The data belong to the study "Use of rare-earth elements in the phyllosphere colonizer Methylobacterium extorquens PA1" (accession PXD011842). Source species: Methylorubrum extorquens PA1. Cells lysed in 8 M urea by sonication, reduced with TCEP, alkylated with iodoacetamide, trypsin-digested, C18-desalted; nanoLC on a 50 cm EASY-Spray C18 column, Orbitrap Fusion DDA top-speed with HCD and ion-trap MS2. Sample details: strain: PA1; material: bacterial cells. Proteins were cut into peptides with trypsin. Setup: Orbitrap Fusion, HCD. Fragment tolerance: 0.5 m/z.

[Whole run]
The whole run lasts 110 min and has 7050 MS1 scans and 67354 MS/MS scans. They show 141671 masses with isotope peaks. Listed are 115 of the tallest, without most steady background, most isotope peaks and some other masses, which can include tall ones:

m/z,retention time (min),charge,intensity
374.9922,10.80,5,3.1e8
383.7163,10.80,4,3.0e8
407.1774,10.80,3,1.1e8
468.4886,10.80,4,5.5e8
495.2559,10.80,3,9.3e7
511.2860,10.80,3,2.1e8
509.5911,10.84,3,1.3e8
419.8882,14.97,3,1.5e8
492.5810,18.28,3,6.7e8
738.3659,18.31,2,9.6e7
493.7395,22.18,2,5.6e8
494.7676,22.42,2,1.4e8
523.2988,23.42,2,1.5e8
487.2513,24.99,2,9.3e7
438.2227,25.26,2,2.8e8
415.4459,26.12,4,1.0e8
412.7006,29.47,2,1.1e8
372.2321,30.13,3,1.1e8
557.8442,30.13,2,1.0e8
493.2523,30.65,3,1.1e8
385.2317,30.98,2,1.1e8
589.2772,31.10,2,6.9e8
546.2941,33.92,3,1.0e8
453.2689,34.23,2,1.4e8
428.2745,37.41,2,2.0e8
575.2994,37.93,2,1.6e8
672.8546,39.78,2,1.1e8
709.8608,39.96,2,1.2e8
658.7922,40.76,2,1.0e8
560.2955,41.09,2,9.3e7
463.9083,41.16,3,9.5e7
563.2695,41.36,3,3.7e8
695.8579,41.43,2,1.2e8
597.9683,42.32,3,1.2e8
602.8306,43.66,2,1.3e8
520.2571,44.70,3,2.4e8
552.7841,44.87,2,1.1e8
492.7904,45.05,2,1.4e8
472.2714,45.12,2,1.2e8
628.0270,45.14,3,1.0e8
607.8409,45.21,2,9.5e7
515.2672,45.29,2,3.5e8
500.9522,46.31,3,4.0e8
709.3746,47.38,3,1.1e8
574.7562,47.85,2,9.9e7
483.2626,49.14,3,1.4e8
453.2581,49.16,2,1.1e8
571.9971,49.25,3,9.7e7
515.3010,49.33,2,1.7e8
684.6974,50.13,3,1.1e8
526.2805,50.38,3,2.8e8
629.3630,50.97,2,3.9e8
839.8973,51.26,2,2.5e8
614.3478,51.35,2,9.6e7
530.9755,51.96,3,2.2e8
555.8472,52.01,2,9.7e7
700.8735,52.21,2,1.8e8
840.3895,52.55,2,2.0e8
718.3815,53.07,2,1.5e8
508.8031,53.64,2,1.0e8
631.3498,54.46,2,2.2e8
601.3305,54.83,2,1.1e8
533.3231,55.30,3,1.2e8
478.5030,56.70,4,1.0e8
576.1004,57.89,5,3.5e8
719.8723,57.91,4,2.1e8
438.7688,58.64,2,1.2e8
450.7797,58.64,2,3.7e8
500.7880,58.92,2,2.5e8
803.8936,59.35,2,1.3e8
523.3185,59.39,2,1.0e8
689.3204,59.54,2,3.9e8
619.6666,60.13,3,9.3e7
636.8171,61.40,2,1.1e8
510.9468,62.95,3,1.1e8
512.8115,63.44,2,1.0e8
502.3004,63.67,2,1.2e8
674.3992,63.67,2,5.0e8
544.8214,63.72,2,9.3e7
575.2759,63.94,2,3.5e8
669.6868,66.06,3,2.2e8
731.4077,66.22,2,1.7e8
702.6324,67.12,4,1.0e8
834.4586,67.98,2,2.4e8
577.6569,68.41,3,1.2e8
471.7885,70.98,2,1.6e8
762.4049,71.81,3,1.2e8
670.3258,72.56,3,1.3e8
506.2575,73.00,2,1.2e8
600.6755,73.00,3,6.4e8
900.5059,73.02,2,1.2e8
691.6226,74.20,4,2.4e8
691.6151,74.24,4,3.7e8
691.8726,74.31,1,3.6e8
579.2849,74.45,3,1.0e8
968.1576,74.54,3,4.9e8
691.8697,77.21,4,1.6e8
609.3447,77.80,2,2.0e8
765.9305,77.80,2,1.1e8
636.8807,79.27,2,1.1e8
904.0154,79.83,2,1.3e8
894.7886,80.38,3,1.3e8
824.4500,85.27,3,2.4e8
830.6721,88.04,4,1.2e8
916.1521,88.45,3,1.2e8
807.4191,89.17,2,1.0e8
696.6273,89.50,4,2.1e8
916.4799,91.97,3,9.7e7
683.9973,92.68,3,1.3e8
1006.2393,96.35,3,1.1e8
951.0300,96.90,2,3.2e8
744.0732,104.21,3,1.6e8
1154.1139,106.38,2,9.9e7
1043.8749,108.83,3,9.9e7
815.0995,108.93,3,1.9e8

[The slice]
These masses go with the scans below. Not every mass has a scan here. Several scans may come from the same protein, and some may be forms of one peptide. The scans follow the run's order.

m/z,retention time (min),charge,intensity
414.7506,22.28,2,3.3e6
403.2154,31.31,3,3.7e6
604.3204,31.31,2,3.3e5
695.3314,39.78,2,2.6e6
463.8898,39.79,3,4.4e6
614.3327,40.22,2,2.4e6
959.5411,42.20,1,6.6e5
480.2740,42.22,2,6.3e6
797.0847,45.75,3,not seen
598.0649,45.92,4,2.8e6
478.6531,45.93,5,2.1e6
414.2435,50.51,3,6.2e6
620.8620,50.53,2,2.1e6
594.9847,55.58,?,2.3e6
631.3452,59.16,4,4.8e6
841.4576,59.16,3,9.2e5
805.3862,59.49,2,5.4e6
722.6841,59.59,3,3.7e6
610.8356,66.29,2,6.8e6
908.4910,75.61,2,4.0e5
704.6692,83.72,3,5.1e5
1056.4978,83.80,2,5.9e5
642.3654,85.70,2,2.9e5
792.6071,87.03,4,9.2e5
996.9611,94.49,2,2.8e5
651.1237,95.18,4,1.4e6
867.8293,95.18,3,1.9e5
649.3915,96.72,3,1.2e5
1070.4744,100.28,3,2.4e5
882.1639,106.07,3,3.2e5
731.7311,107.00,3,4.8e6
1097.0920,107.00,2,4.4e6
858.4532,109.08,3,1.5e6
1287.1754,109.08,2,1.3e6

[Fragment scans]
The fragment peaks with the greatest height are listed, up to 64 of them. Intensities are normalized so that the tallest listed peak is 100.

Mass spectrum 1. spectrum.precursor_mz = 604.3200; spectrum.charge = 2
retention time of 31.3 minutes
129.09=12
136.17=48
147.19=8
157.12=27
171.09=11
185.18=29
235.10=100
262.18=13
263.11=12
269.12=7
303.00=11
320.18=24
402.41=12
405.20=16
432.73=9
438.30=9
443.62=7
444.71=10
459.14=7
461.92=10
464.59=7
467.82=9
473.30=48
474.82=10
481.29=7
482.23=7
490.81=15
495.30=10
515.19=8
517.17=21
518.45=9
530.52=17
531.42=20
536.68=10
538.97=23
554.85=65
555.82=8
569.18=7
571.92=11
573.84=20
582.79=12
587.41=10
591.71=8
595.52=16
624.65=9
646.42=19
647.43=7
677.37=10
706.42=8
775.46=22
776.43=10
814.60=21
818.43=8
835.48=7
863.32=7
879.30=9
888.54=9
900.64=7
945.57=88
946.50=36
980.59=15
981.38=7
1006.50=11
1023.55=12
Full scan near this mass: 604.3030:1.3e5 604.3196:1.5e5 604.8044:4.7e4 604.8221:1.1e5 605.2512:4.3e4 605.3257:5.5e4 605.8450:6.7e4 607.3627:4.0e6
Proposed peptide: VYGLEDERVK (confidence 0.99)
Protein: Glutamate synthase [NADPH] large chain (BK022_15095, A0A1S1P404, Methylorubrum extorquens)
Ion assignments:
y1-H2O: 129.09
immonium Y: 136.17
y1: 147.19
a2: 235.10
b3: 320.18
y3: 402.41
y8^2: 473.30
y4: 531.42
y9^2: 554.85
p-H2O^2: 595.52
y5: 646.42
y5+i: 647.43
b6: 677.37
y6: 775.46
y6+i: 776.43
y7: 888.54
y8: 945.57
y8+i: 946.50

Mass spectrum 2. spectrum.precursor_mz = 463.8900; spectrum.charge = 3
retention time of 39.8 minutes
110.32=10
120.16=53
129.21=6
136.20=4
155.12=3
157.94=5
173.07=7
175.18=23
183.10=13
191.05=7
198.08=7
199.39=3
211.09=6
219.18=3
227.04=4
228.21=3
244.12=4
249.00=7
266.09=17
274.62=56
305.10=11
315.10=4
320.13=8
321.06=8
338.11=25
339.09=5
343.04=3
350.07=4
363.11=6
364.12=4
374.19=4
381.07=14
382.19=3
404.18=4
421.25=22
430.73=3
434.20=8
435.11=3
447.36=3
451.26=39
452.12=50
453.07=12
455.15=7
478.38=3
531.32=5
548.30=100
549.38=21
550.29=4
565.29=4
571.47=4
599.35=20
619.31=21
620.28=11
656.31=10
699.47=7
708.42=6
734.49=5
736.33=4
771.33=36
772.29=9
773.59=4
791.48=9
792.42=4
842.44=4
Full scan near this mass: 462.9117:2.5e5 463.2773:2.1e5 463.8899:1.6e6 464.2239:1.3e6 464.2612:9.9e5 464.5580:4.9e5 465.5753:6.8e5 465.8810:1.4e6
Proposed peptide: HQDAFGDAPIYR (confidence 0.99)
Protein: Glutamate synthase [NADPH] large chain (BK022_15095, A0A1S1P404, Methylorubrum extorquens)
Ion assignments:
immonium F: 120.16
immonium Y: 136.20
y1: 175.18
b2: 266.09
y4^2: 274.62
y2: 338.11
b3-H2O: 363.11
b3: 381.07
b3+i: 382.19
y3: 451.26
b4: 452.12
b4+i: 453.07
y4-NH3: 531.32
y4: 548.30
y4+i: 549.38
b5 or b11-H2O^2: 599.35
y5: 619.31
y5+i: 620.28
b6: 656.31
y6: 734.49
b7: 771.33
b7+i: 772.29
y7: 791.48
y7+i: 792.42
b8: 842.44

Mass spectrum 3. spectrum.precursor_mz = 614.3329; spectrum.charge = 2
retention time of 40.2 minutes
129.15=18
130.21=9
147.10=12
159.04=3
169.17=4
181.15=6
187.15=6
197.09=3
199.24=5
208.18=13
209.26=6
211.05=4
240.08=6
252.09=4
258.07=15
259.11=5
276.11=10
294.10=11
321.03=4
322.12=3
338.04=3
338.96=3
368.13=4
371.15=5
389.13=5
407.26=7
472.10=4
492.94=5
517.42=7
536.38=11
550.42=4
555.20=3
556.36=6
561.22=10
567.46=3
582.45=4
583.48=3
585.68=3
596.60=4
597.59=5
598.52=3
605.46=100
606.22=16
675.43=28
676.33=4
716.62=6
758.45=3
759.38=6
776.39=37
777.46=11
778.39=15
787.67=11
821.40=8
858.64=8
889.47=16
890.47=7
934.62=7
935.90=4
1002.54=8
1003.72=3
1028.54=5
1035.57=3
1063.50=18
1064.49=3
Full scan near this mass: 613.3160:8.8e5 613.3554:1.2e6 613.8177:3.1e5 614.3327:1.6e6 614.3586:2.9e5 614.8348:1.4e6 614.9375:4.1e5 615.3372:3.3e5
Proposed peptide: QPILTNGDLEK (confidence 0.99)
Protein: Glutamate synthase [NADPH] large chain (BK022_15095, A0A1S1P404, Methylorubrum extorquens)
Ion assignments:
y1-H2O: 129.15
y1: 147.10
b2-H2O: 208.18
y2-H2O: 258.07
y2: 276.11
y3-H2O: 371.15
b5-NH3: 536.38
y10^2: 550.42
y5: 561.22
p-H2O^2: 605.46
y6: 675.43
y6+i: 676.33
y7-H2O: 758.45
y7-NH3: 759.38
y7: 776.39
y7+i: 777.46
b8-H2O: 821.40
y8: 889.47
y8+i: 890.47
y9: 1002.54
y9+i: 1003.72
b10-H2O: 1063.50

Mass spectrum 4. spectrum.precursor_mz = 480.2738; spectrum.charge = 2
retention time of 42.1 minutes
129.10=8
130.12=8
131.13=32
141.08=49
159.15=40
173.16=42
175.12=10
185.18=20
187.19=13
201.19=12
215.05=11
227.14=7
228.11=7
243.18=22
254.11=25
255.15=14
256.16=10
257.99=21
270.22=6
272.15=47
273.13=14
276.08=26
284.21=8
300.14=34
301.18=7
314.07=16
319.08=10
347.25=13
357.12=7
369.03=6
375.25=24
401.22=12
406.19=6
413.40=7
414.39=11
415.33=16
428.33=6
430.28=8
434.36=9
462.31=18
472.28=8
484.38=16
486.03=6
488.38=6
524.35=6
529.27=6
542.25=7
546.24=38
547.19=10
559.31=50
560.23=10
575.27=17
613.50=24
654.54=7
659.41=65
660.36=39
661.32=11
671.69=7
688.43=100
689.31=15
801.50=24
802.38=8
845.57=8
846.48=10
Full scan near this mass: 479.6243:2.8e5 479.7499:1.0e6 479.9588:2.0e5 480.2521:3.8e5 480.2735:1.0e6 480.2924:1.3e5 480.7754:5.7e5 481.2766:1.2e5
Proposed peptide: ASIEAIVEK (confidence 0.99)
Protein: Glutamate synthase [NADPH] large chain (BK022_15095, A0A1S1P404, Methylorubrum extorquens)
Ion assignments:
y1-H2O: 129.10
y1-NH3: 130.12
a2: 131.13
b2-H2O: 141.08
b2: 159.15
b3-H2O: 254.11
b3: 272.15
y2: 276.08
y3: 375.25
b4: 401.22
b5: 472.28
y4: 488.38
y5-NH3: 542.25
y5: 559.31
y5+i: 560.23
y6: 688.43
y6+i: 689.31
y7: 801.50
y7+i: 802.38

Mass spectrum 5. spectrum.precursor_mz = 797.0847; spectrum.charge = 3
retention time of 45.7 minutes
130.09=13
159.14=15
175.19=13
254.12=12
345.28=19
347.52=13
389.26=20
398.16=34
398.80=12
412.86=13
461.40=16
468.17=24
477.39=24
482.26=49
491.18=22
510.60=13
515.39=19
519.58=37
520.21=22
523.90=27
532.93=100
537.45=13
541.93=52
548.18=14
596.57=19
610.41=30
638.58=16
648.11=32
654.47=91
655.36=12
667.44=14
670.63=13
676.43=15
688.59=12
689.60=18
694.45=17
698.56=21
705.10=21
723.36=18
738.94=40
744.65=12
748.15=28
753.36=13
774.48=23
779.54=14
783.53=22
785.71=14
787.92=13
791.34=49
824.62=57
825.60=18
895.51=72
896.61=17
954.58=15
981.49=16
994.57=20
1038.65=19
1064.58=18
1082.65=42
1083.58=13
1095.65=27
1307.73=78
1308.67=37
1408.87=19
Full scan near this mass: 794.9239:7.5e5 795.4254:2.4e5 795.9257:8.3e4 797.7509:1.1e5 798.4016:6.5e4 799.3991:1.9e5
Proposed peptide: LRGETHTWTPDTVATLQHAVR (confidence 0.99)
Protein: Glutamate synthase [NADPH] large chain (BK022_15095, A0A1S1P404, Methylorubrum extorquens)
Ion assignments:
immonium W: 159.14
y1: 175.19
y3: 345.28
b7^2: 398.16
y7^2: 412.86
y4: 482.26
b8^2: 491.18
b9^2: 541.93
y5: 610.41
b11^2: 648.11
y12^2: 654.47
b6-H2O or b18-H2O^3: 676.43
y18^3: 688.59
b12-H2O^2: 689.60
b6: 694.45
b12^2: 698.56
y13^2: 705.10
y6: 723.36
b13^2: 748.15
b14-H2O^2: 774.48
b14^2: 783.53
p-H2O^3: 791.34
y7: 824.62
y7+i: 825.60
y8: 895.51
y8+i: 896.61
b17^2: 954.58
b8: 981.49
y9: 994.57
b9-H2O: 1064.58
b9: 1082.65
b9+i: 1083.58
y10: 1095.65
y12: 1307.73
y12+i: 1308.67
y13: 1408.87

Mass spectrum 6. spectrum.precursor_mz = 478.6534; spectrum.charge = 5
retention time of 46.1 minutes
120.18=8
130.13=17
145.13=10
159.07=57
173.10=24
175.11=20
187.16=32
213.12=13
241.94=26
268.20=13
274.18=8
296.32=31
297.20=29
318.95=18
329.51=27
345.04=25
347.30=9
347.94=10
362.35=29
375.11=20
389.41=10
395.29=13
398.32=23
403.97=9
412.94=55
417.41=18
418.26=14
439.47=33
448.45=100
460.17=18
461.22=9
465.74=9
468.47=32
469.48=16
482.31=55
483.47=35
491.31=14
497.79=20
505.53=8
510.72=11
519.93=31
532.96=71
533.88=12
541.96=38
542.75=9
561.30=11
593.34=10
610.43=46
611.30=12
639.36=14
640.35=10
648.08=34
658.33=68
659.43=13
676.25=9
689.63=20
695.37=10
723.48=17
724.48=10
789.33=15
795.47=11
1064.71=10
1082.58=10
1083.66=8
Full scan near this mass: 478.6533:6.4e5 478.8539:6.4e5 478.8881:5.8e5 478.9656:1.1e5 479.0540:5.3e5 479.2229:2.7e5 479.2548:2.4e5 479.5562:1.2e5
The same neutral mass as scan 5, at another charge and at about the same time. The peaks in common include scan 5's b9^2, b11^2, y1, y3, y4, y5, y6 and y7^2.
Proposed peptide: LRGETHTWTPDTVATLQHAVR (confidence 0.99)
Protein: Glutamate synthase [NADPH] large chain (BK022_15095, A0A1S1P404, Methylorubrum extorquens)
Ion assignments:
immonium W: 159.07
y3^2: 173.10
y1: 175.11
y2: 274.18
y3: 345.04
b6^2: 347.94
y6^2: 362.35
y7^2: 412.94
y8^2: 448.45
y4: 482.31
b8^2: 491.31
y9^2: 497.79
b9^2: 541.96
y5-NH3: 593.34
y5: 610.43
y5+i: 611.30
b11^2: 648.08
y6: 723.48
y6+i: 724.48
b7: 795.47
b9: 1082.58
b9+i: 1083.66

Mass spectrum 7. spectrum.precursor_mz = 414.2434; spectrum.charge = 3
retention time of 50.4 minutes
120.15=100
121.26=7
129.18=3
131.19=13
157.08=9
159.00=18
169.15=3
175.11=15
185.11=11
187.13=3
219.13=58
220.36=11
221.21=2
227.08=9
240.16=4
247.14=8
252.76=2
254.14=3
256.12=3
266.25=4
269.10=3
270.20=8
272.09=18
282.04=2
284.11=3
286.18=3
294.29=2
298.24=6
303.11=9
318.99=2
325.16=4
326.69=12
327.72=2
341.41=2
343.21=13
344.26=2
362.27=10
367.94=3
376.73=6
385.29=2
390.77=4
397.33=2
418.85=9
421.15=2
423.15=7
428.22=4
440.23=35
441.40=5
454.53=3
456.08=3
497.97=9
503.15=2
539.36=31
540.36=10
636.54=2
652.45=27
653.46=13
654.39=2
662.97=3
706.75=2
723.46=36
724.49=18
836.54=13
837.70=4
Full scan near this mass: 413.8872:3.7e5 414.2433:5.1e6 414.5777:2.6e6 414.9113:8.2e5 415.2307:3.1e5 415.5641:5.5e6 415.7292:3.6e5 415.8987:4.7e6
Proposed peptide: FVSALALVHQR (confidence 0.99)
Protein: Glutamate synthase [NADPH] large chain (BK022_15095, A0A1S1P404, Methylorubrum extorquens)
Ion assignments:
immonium F: 120.15
y1-H2O: 157.08
y1: 175.11
a2: 219.13
b2: 247.14
y4^2: 270.20
y2: 303.11
y5^2: 326.69
y6^2: 362.27
y7^2: 418.85
y3: 440.23
y3+i: 441.40
y8^2: 454.53
y9^2: 497.97
y4: 539.36
y4+i: 540.36
y5: 652.45
y5+i: 653.46
y6: 723.46
y6+i: 724.49
y7: 836.54
y7+i: 837.70

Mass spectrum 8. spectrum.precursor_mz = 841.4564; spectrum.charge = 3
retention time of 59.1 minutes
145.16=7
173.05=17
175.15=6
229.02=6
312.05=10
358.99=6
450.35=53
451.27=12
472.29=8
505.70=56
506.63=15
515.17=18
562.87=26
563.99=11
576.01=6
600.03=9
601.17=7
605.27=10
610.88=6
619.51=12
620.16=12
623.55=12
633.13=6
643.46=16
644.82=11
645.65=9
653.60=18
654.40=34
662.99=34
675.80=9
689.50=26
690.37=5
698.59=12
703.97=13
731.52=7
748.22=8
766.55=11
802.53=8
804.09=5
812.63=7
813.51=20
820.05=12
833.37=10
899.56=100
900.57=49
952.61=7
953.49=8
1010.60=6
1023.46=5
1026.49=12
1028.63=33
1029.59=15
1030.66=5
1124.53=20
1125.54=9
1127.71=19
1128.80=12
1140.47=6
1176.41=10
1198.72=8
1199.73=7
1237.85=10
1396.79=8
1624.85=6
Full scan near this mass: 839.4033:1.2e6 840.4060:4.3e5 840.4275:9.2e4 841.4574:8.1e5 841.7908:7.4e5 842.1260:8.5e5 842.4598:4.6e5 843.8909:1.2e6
Proposed peptide: TAADLGRQPVDISAVEPASEIVKR (confidence 0.99)
Protein: Glutamate synthase [NADPH] large chain (BK022_15095, A0A1S1P404, Methylorubrum extorquens)
Ion assignments:
a2: 145.16
b2: 173.05
y1: 175.15
b4: 358.99
y8^2: 450.35
b5: 472.29
y14^3 or b10^2: 505.70
y4 or y9^2: 515.17
b11^2: 562.87
y11^2: 600.03
b12^2: 619.51
y12^2: 643.46
b13^2: 662.99
b14-H2O^2: 689.50
b14^2: 698.59
y6: 731.52
b15^2: 748.22
y7: 802.53
b16^2: 812.63
b8: 813.51
y8: 899.56
y8+i: 900.57
y9-H2O: 1010.60
y19^2: 1026.49
y9: 1028.63
y9+i: 1029.59
b11: 1124.53
b11+i: 1125.54
y10: 1127.71
y10+i: 1128.80
y21^2: 1140.47
y11: 1198.72
y11+i: 1199.73
b12: 1237.85

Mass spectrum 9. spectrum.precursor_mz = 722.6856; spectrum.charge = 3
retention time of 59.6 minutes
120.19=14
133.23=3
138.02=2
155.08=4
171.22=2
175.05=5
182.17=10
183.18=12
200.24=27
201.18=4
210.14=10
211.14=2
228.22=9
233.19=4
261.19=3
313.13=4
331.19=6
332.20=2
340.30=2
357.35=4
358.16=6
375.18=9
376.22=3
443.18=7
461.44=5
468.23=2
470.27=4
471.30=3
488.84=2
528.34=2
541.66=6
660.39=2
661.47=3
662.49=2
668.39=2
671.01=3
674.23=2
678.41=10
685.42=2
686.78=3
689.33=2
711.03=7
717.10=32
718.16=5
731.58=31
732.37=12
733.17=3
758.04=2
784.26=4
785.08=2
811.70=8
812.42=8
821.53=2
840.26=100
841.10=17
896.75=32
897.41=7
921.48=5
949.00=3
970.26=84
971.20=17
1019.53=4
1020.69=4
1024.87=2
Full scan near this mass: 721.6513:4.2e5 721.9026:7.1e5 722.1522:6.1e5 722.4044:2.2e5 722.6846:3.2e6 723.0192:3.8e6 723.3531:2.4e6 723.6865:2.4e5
Proposed peptide: QVFIGC(cam)PASVADQDAFERR (confidence 0.99)
Protein: Glutamate synthase [NADPH] large chain (BK022_15095, A0A1S1P404, Methylorubrum extorquens)
Ion assignments:
immonium F: 120.19
y1: 175.05
a2: 200.24
b2-H2O: 210.14
b2: 228.22
y2: 331.19
b3-NH3: 358.16
b3: 375.18
b3+i: 376.22
b4-H2O: 470.27
b5-NH3: 528.34
y5-H2O: 660.39
y5: 678.41
p-H2O^3: 717.10
y13^2: 731.58
y15^2: 840.26
y16^2: 896.75
y7: 921.48
y17^2: 970.26

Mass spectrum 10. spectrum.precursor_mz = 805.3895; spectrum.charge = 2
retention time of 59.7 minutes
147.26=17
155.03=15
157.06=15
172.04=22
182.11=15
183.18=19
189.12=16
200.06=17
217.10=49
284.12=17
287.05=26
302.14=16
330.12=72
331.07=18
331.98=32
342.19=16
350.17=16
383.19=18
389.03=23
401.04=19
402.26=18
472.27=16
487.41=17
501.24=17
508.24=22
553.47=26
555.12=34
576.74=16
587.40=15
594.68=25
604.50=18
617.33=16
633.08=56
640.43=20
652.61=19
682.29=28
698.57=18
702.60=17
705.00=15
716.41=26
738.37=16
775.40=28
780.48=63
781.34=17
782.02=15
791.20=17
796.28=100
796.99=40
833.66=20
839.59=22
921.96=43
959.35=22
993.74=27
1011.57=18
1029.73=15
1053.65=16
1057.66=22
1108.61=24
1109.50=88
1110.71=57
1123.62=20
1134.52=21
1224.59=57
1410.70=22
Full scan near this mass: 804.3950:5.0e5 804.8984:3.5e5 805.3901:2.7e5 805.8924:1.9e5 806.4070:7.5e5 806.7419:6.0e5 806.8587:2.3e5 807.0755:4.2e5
Proposed peptide: QASVDSELFGNDISK (confidence 0.99)
Protein: Glutamate synthase [NADPH] large chain (BK022_15095, A0A1S1P404, Methylorubrum extorquens)
Ion assignments:
y1: 147.26
a2: 172.04
b2-H2O: 182.11
b2-NH3: 183.18
b2: 200.06
y2-NH3: 217.10
b3: 287.05
b5: 501.24
y10^2: 555.12
y6: 633.08
y7: 780.48
y7+i: 781.34
p-H2O^2: 796.28
b9-H2O: 959.35
y10: 1109.50
y11: 1224.59
y13: 1410.70

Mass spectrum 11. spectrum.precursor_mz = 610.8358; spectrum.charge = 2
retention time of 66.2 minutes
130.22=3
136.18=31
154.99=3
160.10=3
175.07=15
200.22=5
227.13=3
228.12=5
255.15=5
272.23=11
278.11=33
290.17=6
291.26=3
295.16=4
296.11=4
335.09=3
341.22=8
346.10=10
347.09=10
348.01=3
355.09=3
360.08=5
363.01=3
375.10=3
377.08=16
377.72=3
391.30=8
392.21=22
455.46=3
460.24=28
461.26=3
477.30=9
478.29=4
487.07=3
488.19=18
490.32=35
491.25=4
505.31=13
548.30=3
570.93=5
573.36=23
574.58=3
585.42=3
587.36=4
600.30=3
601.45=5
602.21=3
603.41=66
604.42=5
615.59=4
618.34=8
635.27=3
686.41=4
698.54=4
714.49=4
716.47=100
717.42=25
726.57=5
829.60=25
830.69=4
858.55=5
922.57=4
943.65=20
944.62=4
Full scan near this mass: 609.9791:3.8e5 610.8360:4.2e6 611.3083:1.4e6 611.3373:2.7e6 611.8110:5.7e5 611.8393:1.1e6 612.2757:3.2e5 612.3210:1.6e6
Proposed peptide: GGYNIIILSDR (confidence 0.99)
Protein: Glutamate synthase [NADPH] large chain (BK022_15095, A0A1S1P404, Methylorubrum extorquens)
Ion assignments:
immonium Y: 136.18
y1: 175.07
y2-H2O: 272.23
b3: 278.11
y2: 290.17
b4-NH3: 375.10
y3: 377.08
b4: 392.21
a5: 477.30
b5-NH3: 488.19
y4: 490.32
y4+i: 491.25
b5: 505.31
y10-H2O^2: 573.36
y5-H2O: 585.42
b6-H2O: 600.30
y5: 603.41
y5+i: 604.42
b6: 618.34
y6-H2O: 698.54
b7-NH3: 714.49
y6: 716.47
y6+i: 717.42
y7: 829.60
y7+i: 830.69
y8: 943.65
y8+i: 944.62

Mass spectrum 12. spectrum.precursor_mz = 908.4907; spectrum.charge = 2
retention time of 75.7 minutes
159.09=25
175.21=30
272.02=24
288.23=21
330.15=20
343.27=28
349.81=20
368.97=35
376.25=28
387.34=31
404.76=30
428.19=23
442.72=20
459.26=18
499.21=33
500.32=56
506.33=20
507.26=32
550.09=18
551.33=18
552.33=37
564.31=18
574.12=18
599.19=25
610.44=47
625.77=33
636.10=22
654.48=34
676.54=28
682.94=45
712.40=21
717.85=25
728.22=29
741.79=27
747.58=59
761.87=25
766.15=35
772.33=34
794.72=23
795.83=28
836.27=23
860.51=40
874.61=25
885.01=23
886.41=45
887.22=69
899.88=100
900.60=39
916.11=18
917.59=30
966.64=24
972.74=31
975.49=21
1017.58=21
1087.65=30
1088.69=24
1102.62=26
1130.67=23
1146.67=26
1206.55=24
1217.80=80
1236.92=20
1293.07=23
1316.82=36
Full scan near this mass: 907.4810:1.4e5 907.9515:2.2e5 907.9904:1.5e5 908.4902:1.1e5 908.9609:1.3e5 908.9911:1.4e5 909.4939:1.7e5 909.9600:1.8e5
Proposed peptide: (carb)-NTQIVLEDLHPIQPR (confidence 0.80)
Protein: Glutamate synthase [NADPH] large chain (BK022_15095, A0A1S1P404, Methylorubrum extorquens), if the peptide is right
Ion assignments:
y1: 175.21
b3: 387.34
b4: 500.32
y5: 610.44
b6: 712.40
y6: 747.58
y7: 860.51
p-H2O^2: 899.88
y8: 975.49
b10: 1206.55
y10: 1217.80
y11: 1316.82

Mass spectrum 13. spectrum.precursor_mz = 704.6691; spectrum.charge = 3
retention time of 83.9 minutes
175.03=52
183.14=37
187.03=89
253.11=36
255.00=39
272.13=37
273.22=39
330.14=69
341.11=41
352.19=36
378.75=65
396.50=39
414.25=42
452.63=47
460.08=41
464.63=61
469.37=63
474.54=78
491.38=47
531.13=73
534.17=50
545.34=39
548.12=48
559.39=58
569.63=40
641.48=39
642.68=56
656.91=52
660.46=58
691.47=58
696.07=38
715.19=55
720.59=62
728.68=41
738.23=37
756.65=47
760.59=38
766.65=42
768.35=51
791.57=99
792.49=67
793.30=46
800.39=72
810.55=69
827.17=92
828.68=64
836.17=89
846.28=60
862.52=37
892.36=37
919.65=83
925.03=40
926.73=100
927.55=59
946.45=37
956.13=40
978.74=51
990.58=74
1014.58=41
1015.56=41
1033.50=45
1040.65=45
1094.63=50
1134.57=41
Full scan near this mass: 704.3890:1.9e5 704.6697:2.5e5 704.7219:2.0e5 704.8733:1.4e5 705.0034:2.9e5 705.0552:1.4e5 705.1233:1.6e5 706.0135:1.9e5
Proposed peptide: TLDITYAAESGAGAMEGALDR (confidence 0.99)
Protein: Glutamate synthase [NADPH] large chain (BK022_15095, A0A1S1P404, Methylorubrum extorquens)
Ion assignments:
y1: 175.03
b3: 330.14
y4: 474.54
y6: 660.46
y7 or b16^2: 791.57
y8: 862.52
y18^2: 892.36
y9: 919.65
b9: 978.74
y10: 990.58
y12: 1134.57

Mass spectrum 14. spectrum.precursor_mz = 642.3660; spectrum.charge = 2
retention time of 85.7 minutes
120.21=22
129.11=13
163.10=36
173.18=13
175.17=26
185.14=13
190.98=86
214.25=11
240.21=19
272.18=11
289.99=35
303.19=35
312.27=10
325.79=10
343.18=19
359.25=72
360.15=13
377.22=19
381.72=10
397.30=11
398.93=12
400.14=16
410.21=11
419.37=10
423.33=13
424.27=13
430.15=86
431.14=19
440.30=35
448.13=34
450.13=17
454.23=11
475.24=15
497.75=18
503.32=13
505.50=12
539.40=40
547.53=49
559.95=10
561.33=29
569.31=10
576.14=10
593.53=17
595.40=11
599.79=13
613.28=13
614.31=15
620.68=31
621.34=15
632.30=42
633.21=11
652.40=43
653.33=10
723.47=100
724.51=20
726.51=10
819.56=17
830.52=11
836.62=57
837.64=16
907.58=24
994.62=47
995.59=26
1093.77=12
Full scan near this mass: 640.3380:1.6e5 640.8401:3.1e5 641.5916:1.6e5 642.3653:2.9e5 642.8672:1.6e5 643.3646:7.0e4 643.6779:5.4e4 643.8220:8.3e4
Compared with scan 7, this peptide measures about 43.01 Da heavier. The peaks in common include that scan's y1, y2, y3, y4, y5, y6 and y7.
Proposed peptide: (carb)-FVSALALVHQR (confidence 0.90)
Protein: Glutamate synthase [NADPH] large chain (BK022_15095, A0A1S1P404, Methylorubrum extorquens)
Ion assignments:
immonium F: 120.21
a1: 163.10
y1: 175.17
b1: 190.98
b2-H2O: 272.18
y2: 303.19
b3-H2O: 359.25
b3-H2O+i: 360.15
b3: 377.22
b4-H2O: 430.15
b4-H2O+i: 431.14
y3: 440.30
b4: 448.13
y4: 539.40
y10^2: 547.53
b5: 561.33
b6-H2O: 614.31
b6: 632.30
b6+i: 633.21
y5: 652.40
y5+i: 653.33
y6: 723.47
y6+i: 724.51
y7: 836.62
y7+i: 837.64
y8: 907.58
y9: 994.62
y9+i: 995.59
y10: 1093.77

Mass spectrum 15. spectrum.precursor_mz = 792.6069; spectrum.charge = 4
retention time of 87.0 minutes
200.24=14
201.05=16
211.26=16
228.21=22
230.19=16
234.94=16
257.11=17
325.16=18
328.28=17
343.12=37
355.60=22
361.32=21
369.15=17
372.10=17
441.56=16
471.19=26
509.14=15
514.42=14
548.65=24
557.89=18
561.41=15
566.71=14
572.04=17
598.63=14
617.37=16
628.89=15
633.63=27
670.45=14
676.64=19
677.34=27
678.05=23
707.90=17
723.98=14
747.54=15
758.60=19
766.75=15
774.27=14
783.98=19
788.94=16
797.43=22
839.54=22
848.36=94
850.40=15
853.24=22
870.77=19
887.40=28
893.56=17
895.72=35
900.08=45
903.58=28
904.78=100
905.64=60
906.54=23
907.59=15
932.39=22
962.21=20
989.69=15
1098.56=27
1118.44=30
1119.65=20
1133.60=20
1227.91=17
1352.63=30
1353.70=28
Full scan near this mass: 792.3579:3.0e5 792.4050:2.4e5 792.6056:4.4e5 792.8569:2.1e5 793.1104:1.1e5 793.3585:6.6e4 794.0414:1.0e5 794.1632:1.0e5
Proposed peptide: GAVGADPTMGDGC(cam)GILTQIPHGFFSEEC(cam)SR selected as M+1 (confidence 0.30); alternatively GAVGADPTMGDGC(cam)GILTQ(deam)IPHGFFSEEC(cam)SR (confidence 0.05)
Protein: Glutamate synthase [NADPH] large chain (BK022_15095, A0A1S1P404, Methylorubrum extorquens), if the peptide is right
Ion assignments for the first candidate:
a3: 200.24
b3: 228.21
b6: 471.19
y13^2: 797.43
y14^2: 848.36
y15-H2O^2: 895.72
y15^2: 904.78
y17^2: 989.69
y9: 1118.44
y11: 1352.63
y11+i: 1353.70

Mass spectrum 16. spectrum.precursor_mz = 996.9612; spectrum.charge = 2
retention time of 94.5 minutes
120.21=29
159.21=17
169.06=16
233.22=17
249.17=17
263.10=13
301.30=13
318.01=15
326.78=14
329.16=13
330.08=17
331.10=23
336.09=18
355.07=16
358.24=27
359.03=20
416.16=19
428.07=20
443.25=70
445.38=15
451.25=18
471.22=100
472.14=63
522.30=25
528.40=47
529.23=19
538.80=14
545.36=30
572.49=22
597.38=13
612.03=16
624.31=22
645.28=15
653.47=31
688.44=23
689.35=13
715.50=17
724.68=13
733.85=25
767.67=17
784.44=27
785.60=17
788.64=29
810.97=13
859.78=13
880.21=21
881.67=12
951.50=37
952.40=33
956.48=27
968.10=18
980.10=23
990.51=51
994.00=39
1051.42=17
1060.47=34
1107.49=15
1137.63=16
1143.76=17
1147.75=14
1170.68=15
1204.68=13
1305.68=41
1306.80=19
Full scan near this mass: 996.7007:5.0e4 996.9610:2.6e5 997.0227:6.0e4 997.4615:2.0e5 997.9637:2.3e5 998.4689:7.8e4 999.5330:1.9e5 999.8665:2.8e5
Proposed peptide: (pyro)-QVFIGC(cam)PASVADQDAFER (confidence 0.99)
Protein: Glutamate synthase [NADPH] large chain (BK022_15095, A0A1S1P404, Methylorubrum extorquens)
Ion assignments:
immonium F: 120.21
b3: 358.24
a4: 443.25
y3: 451.25
b4: 471.22
y4: 522.30
b5: 528.40
b5+i: 529.23
y12^2: 653.47
b6: 688.44
b6+i: 689.35
y8: 951.50
y10: 1137.63
y12: 1305.68
y12+i: 1306.80

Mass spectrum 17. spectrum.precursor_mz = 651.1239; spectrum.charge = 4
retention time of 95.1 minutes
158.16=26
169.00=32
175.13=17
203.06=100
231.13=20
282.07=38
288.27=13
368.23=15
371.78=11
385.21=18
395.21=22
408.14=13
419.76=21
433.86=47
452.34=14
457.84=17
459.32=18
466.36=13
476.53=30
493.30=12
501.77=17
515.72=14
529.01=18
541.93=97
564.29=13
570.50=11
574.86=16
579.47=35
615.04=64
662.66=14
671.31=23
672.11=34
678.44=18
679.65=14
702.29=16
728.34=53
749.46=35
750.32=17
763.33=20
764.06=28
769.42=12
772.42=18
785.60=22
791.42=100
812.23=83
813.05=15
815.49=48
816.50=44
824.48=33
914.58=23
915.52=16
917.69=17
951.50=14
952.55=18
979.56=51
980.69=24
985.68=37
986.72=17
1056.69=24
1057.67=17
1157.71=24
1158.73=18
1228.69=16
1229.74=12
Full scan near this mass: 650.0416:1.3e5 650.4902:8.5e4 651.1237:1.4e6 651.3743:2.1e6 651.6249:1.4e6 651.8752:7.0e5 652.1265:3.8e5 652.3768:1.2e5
Proposed peptide: MVGPDRIPIPALLATAAVHNYLIR (confidence 0.99)
Protein: Glutamate synthase [NADPH] large chain (BK022_15095, A0A1S1P404, Methylorubrum extorquens)
Ion assignments:
y1-NH3: 158.16
y1: 175.13
a2: 203.06
b2: 231.13
y2: 288.27
b4: 385.21
b8^2: 433.86
y7^2: 457.84
y8^2: 493.30
y9^2: 529.01
y15^3: 541.93
y4: 564.29
y16^3 or y10^2: 579.47
y11^2: 615.04
y12^2: 671.31
y5: 678.44
y13^2: 728.34
b7: 769.42
y21^3 or b22^3: 772.42
y22^3: 791.42
y15^2: 812.23
y6: 815.49
y23^3: 824.48
y7: 914.58
y7+i: 915.52
b9: 979.56
b9+i: 980.69
y8: 985.68
y8+i: 986.72
y9: 1056.69
y9+i: 1057.67
y11: 1228.69
y11+i: 1229.74

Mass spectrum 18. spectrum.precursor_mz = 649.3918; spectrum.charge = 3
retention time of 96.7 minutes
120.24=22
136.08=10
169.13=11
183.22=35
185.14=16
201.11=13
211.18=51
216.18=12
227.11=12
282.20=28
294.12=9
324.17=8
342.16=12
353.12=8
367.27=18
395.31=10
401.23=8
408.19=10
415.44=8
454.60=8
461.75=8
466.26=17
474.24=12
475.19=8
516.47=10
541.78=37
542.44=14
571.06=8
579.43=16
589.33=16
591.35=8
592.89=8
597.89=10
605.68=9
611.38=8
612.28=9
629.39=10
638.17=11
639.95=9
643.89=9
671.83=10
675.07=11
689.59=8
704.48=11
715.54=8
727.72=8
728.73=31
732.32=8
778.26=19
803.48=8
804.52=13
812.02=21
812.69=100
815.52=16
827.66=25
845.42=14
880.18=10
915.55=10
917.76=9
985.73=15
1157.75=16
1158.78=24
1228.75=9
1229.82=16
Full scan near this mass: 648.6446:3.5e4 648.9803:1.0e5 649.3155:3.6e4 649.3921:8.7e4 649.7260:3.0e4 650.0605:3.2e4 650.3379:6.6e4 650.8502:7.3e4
Compared with scan 17, the neutral mass is about 655.31 Da lighter. Shared peaks include that scan's y6, y8, y11, y15^2 and y15^3. Moved by the same mass: scan 17's b9 to 324.17 (b3 here), y9 to 401.23 (y3 here).
Proposed peptide: IPIPALLATAAVHNYLIR (confidence 0.99)
Protein: Glutamate synthase [NADPH] large chain (BK022_15095, A0A1S1P404, Methylorubrum extorquens)
Ion assignments:
immonium Y: 136.08
a2: 183.22
b2: 211.18
b3: 324.17
y9^3: 353.12
y3: 401.23
y15^3: 541.78
y10^2 or y16^3: 579.43
y12^2: 671.83
y15^2: 812.02
y6: 815.52
y8: 985.73
y10: 1157.75
y11: 1228.75

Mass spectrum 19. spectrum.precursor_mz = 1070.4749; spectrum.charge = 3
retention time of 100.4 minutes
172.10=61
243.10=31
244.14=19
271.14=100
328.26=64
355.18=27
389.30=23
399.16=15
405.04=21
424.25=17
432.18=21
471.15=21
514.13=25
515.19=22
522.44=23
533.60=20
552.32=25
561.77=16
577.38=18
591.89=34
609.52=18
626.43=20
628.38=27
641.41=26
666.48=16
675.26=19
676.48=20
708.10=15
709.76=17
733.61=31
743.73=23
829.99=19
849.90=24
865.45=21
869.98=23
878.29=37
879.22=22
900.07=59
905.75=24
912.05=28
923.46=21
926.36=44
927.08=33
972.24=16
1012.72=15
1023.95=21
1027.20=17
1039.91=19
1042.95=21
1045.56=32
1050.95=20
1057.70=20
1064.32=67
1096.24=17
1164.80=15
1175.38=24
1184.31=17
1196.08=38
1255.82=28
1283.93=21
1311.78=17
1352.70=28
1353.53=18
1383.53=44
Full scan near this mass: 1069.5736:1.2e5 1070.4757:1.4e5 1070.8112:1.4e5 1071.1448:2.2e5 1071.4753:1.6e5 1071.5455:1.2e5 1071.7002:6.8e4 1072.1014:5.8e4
Proposed peptide: (carb)-GAVGADPTMGDGC(cam)GILTQIPHGFFSEEC(cam)SR (confidence 0.40)
Protein: Glutamate synthase [NADPH] large chain (BK022_15095, A0A1S1P404, Methylorubrum extorquens), if the peptide is right
Ion assignments:
b2: 172.10
a3: 243.10
b3: 271.14
b4: 328.26
b5: 399.16
b6: 514.13
y10^2: 628.38
y12^2: 733.61
y21^2: 1184.31
y11: 1352.70
y11+i: 1353.53

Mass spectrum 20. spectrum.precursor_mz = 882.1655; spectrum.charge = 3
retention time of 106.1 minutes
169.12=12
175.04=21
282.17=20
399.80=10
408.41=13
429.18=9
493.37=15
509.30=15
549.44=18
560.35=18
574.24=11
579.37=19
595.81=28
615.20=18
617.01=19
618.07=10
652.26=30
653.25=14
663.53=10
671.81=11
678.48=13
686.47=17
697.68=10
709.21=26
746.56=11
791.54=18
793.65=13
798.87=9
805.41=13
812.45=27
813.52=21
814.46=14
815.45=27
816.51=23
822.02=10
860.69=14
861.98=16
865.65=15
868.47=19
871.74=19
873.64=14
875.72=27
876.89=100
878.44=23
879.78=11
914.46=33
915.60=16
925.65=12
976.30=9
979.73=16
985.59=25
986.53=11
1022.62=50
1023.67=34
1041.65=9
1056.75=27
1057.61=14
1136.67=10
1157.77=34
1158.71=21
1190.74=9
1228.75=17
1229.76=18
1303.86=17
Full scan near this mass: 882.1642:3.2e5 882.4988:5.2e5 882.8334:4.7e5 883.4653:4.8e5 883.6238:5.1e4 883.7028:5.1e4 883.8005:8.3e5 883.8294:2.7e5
Against scan 17, the neutral mass is about 43.01 Da heavier. The peaks in common include that scan's y5, y6, y7, y8, y8^2, y9 and y11. Moved by the same mass: that scan's b7 to 812.45, b9 to 1022.62.
Proposed peptide: (carb)-MVGPDRIPIPALLATAAVHNYLIR (confidence 0.55)
Protein: Glutamate synthase [NADPH] large chain (BK022_15095, A0A1S1P404, Methylorubrum extorquens), if the peptide is right
Ion assignments:
b1: 175.04
y6^2: 408.41
y8^2: 493.37
b10^2: 560.35
y10^2 or y16^3: 579.37
b11^2: 595.81
y5: 678.48
b13^2: 709.21
b7: 812.45
y6: 815.45
y16^2: 868.47
y7: 914.46
y8: 985.59
y8+i: 986.53
b9: 1022.62
b9+i: 1023.67
y9: 1056.75
y9+i: 1057.61
y10 or y21^2: 1157.77
b11: 1190.74
y11: 1228.75
b12: 1303.86

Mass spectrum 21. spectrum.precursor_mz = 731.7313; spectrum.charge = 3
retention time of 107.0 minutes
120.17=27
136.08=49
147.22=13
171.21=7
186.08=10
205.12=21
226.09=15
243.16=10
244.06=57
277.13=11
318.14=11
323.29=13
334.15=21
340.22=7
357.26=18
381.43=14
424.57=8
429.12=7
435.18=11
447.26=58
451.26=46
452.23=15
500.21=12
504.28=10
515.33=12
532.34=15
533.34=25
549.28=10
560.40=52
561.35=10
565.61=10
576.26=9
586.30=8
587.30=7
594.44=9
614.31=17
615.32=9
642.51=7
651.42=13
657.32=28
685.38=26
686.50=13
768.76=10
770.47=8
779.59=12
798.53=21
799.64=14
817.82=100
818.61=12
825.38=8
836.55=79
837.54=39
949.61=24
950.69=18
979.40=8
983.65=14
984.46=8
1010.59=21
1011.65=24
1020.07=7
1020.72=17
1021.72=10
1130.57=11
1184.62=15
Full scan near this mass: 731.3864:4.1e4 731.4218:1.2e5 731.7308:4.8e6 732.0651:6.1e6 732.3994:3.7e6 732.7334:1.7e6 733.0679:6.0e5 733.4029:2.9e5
Proposed peptide: LGFELPPAGQYAIGQFFLPK (confidence 0.99)
Protein: Glutamate synthase [NADPH] large chain (BK022_15095, A0A1S1P404, Methylorubrum extorquens)
Ion assignments:
immonium F: 120.17
immonium Y: 136.08
y1: 147.22
b2: 171.21
y2: 244.06
b3: 318.14
y3-NH3: 340.22
y3: 357.26
b4: 447.26
y4: 504.28
a5: 532.34
b5: 560.40
b5+i: 561.35
y5: 651.42
b6: 657.32
y6: 779.59
y15^2: 817.82
b8: 825.38
y7: 836.55
y7+i: 837.54
y8: 949.61
y8+i: 950.69
b10: 1010.59
y9: 1020.72
y9+i: 1021.72

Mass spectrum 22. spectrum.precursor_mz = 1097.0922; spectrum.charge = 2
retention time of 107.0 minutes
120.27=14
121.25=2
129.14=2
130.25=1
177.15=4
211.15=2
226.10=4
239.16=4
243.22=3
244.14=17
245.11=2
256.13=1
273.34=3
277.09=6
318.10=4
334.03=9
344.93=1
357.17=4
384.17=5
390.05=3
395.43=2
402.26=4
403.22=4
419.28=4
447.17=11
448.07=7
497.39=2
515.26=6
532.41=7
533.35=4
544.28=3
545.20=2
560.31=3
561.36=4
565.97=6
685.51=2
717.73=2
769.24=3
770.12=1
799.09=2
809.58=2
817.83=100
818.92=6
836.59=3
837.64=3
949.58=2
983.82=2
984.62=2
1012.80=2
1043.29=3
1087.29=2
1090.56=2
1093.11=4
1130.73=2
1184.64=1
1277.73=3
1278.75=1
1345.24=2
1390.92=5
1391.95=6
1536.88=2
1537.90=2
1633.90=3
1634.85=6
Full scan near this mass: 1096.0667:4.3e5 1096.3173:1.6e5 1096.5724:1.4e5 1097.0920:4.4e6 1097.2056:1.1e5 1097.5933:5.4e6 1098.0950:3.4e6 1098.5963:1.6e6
Same neutral mass as scan 21, in a different charge state and at about the same time. Shared peaks include that scan's b3, b4, b5, y2, y3, y7, y8 and y15^2.
Proposed peptide: LGFELPPAGQYAIGQFFLPK (confidence 0.90)
Protein: Glutamate synthase [NADPH] large chain (BK022_15095, A0A1S1P404, Methylorubrum extorquens)
Ion assignments:
immonium F: 120.27
y1-H2O: 129.14
y2-H2O: 226.10
y2: 244.14
b3: 318.10
y3: 357.17
a4: 419.28
b4: 447.17
a5: 532.41
b5: 560.31
y15^2: 817.83
y7: 836.59
y8: 949.58
y14: 1536.88
y14+i: 1537.90
y15: 1633.90

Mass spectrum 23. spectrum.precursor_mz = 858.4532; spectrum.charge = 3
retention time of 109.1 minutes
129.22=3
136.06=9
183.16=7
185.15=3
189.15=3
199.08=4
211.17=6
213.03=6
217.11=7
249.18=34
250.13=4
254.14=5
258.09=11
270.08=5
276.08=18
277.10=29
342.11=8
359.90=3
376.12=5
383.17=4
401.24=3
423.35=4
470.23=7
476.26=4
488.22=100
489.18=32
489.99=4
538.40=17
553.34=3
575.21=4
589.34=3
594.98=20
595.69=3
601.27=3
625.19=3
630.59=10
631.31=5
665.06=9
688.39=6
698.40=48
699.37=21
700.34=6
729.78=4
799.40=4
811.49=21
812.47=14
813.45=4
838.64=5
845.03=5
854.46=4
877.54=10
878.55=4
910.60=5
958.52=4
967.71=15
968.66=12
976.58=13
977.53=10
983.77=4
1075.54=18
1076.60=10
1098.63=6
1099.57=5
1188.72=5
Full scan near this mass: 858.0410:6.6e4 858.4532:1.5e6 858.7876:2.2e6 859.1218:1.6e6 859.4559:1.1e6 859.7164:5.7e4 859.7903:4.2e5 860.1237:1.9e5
Proposed peptide: YIVTDDGLVVLASEMGVLPIPDEK (confidence 0.99)
Protein: Glutamate synthase [NADPH] large chain (BK022_15095, A0A1S1P404, Methylorubrum extorquens)
Ion assignments:
y1-H2O: 129.22
immonium Y: 136.06
a2: 249.18
y2-H2O: 258.09
y2: 276.08
b2: 277.10
b3: 376.12
y4-H2O: 470.23
y4: 488.22
y4+i: 489.18
b10^2: 538.40
b11^2: 594.98
y5: 601.27
b12^2: 630.59
b13-H2O^2: 665.06
y6: 698.40
y6+i: 699.37
y15^2: 799.40
y7: 811.49
y7+i: 812.47
b8: 877.54
b8+i: 878.55
y8: 910.60
b9-H2O: 958.52
y9: 967.71
y9+i: 968.66
b9: 976.58
b9+i: 977.53
b10: 1075.54
b10+i: 1076.60
y10: 1098.63
b11: 1188.72

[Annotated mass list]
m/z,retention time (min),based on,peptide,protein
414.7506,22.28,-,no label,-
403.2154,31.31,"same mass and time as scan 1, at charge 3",VYGLEDERVK,Glutamate synthase [NADPH] large chain (A0A1S1P404)
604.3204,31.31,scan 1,VYGLEDERVK,Glutamate synthase [NADPH] large chain (A0A1S1P404)
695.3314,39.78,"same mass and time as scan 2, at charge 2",HQDAFGDAPIYR,Glutamate synthase [NADPH] large chain (A0A1S1P404)
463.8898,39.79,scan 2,HQDAFGDAPIYR,Glutamate synthase [NADPH] large chain (A0A1S1P404)
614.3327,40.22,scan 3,QPILTNGDLEK,Glutamate synthase [NADPH] large chain (A0A1S1P404)
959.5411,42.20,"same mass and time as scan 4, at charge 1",ASIEAIVEK,Glutamate synthase [NADPH] large chain (A0A1S1P404)
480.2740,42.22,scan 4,ASIEAIVEK,Glutamate synthase [NADPH] large chain (A0A1S1P404)
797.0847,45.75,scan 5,LRGETHTWTPDTVATLQHAVR,Glutamate synthase [NADPH] large chain (A0A1S1P404)
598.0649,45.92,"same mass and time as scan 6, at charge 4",LRGETHTWTPDTVATLQHAVR,Glutamate synthase [NADPH] large chain (A0A1S1P404)
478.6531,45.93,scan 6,LRGETHTWTPDTVATLQHAVR,Glutamate synthase [NADPH] large chain (A0A1S1P404)
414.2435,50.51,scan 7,FVSALALVHQR,Glutamate synthase [NADPH] large chain (A0A1S1P404)
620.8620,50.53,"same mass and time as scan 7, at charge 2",FVSALALVHQR,Glutamate synthase [NADPH] large chain (A0A1S1P404)
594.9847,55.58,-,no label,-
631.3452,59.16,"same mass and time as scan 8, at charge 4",TAADLGRQPVDISAVEPASEIVKR,Glutamate synthase [NADPH] large chain (A0A1S1P404)
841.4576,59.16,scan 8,TAADLGRQPVDISAVEPASEIVKR,Glutamate synthase [NADPH] large chain (A0A1S1P404)
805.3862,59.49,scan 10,QASVDSELFGNDISK,Glutamate synthase [NADPH] large chain (A0A1S1P404)
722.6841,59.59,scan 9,QVFIGC(cam)PASVADQDAFERR,Glutamate synthase [NADPH] large chain (A0A1S1P404)
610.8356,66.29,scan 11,GGYNIIILSDR,Glutamate synthase [NADPH] large chain (A0A1S1P404)
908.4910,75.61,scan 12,(carb)-NTQIVLEDLHPIQPR (uncertain),"Glutamate synthase [NADPH] large chain (A0A1S1P404), if the peptide is right"
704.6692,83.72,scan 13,TLDITYAAESGAGAMEGALDR,Glutamate synthase [NADPH] large chain (A0A1S1P404)
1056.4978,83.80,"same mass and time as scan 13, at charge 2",TLDITYAAESGAGAMEGALDR,Glutamate synthase [NADPH] large chain (A0A1S1P404)
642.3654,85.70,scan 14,(carb)-FVSALALVHQR,Glutamate synthase [NADPH] large chain (A0A1S1P404)
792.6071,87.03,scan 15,GAVGADPTMGDGC(cam)GILTQIPHGFFSEEC(cam)SR selected as M+1 (only a guess),"Glutamate synthase [NADPH] large chain (A0A1S1P404), if the peptide is right"
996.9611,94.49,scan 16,(pyro)-QVFIGC(cam)PASVADQDAFER,Glutamate synthase [NADPH] large chain (A0A1S1P404)
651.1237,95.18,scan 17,MVGPDRIPIPALLATAAVHNYLIR,Glutamate synthase [NADPH] large chain (A0A1S1P404)
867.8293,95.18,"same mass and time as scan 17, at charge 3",MVGPDRIPIPALLATAAVHNYLIR,Glutamate synthase [NADPH] large chain (A0A1S1P404)
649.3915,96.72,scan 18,IPIPALLATAAVHNYLIR,Glutamate synthase [NADPH] large chain (A0A1S1P404)
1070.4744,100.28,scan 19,(carb)-GAVGADPTMGDGC(cam)GILTQIPHGFFSEEC(cam)SR (only a guess),"Glutamate synthase [NADPH] large chain (A0A1S1P404), if the peptide is right"
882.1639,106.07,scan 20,(carb)-MVGPDRIPIPALLATAAVHNYLIR (uncertain),"Glutamate synthase [NADPH] large chain (A0A1S1P404), if the peptide is right"
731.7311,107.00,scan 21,LGFELPPAGQYAIGQFFLPK,Glutamate synthase [NADPH] large chain (A0A1S1P404)
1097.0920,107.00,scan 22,LGFELPPAGQYAIGQFFLPK,Glutamate synthase [NADPH] large chain (A0A1S1P404)
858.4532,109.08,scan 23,YIVTDDGLVVLASEMGVLPIPDEK,Glutamate synthase [NADPH] large chain (A0A1S1P404)
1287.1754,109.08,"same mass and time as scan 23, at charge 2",YIVTDDGLVVLASEMGVLPIPDEK,Glutamate synthase [NADPH] large chain (A0A1S1P404)

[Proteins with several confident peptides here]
- Scans 1, 2, 3, 4, 5, 6, 7, 8, 9, 10, 11, 13, 14, 16, 17, 18, 21, 22 and 23: 16 peptides of Glutamate synthase [NADPH] large chain (BK022_15095, A0A1S1P404, Methylorubrum extorquens). These scans cover residues 112-131, 137-145, 180-198, 210-219, 254-264, 302-316, 409-432, 599-609, 624-644, 655-689, 817-828, 841-861 and 893-916 of its 1572 residues. Scans 12, 15, 19 and 20 may belong here too.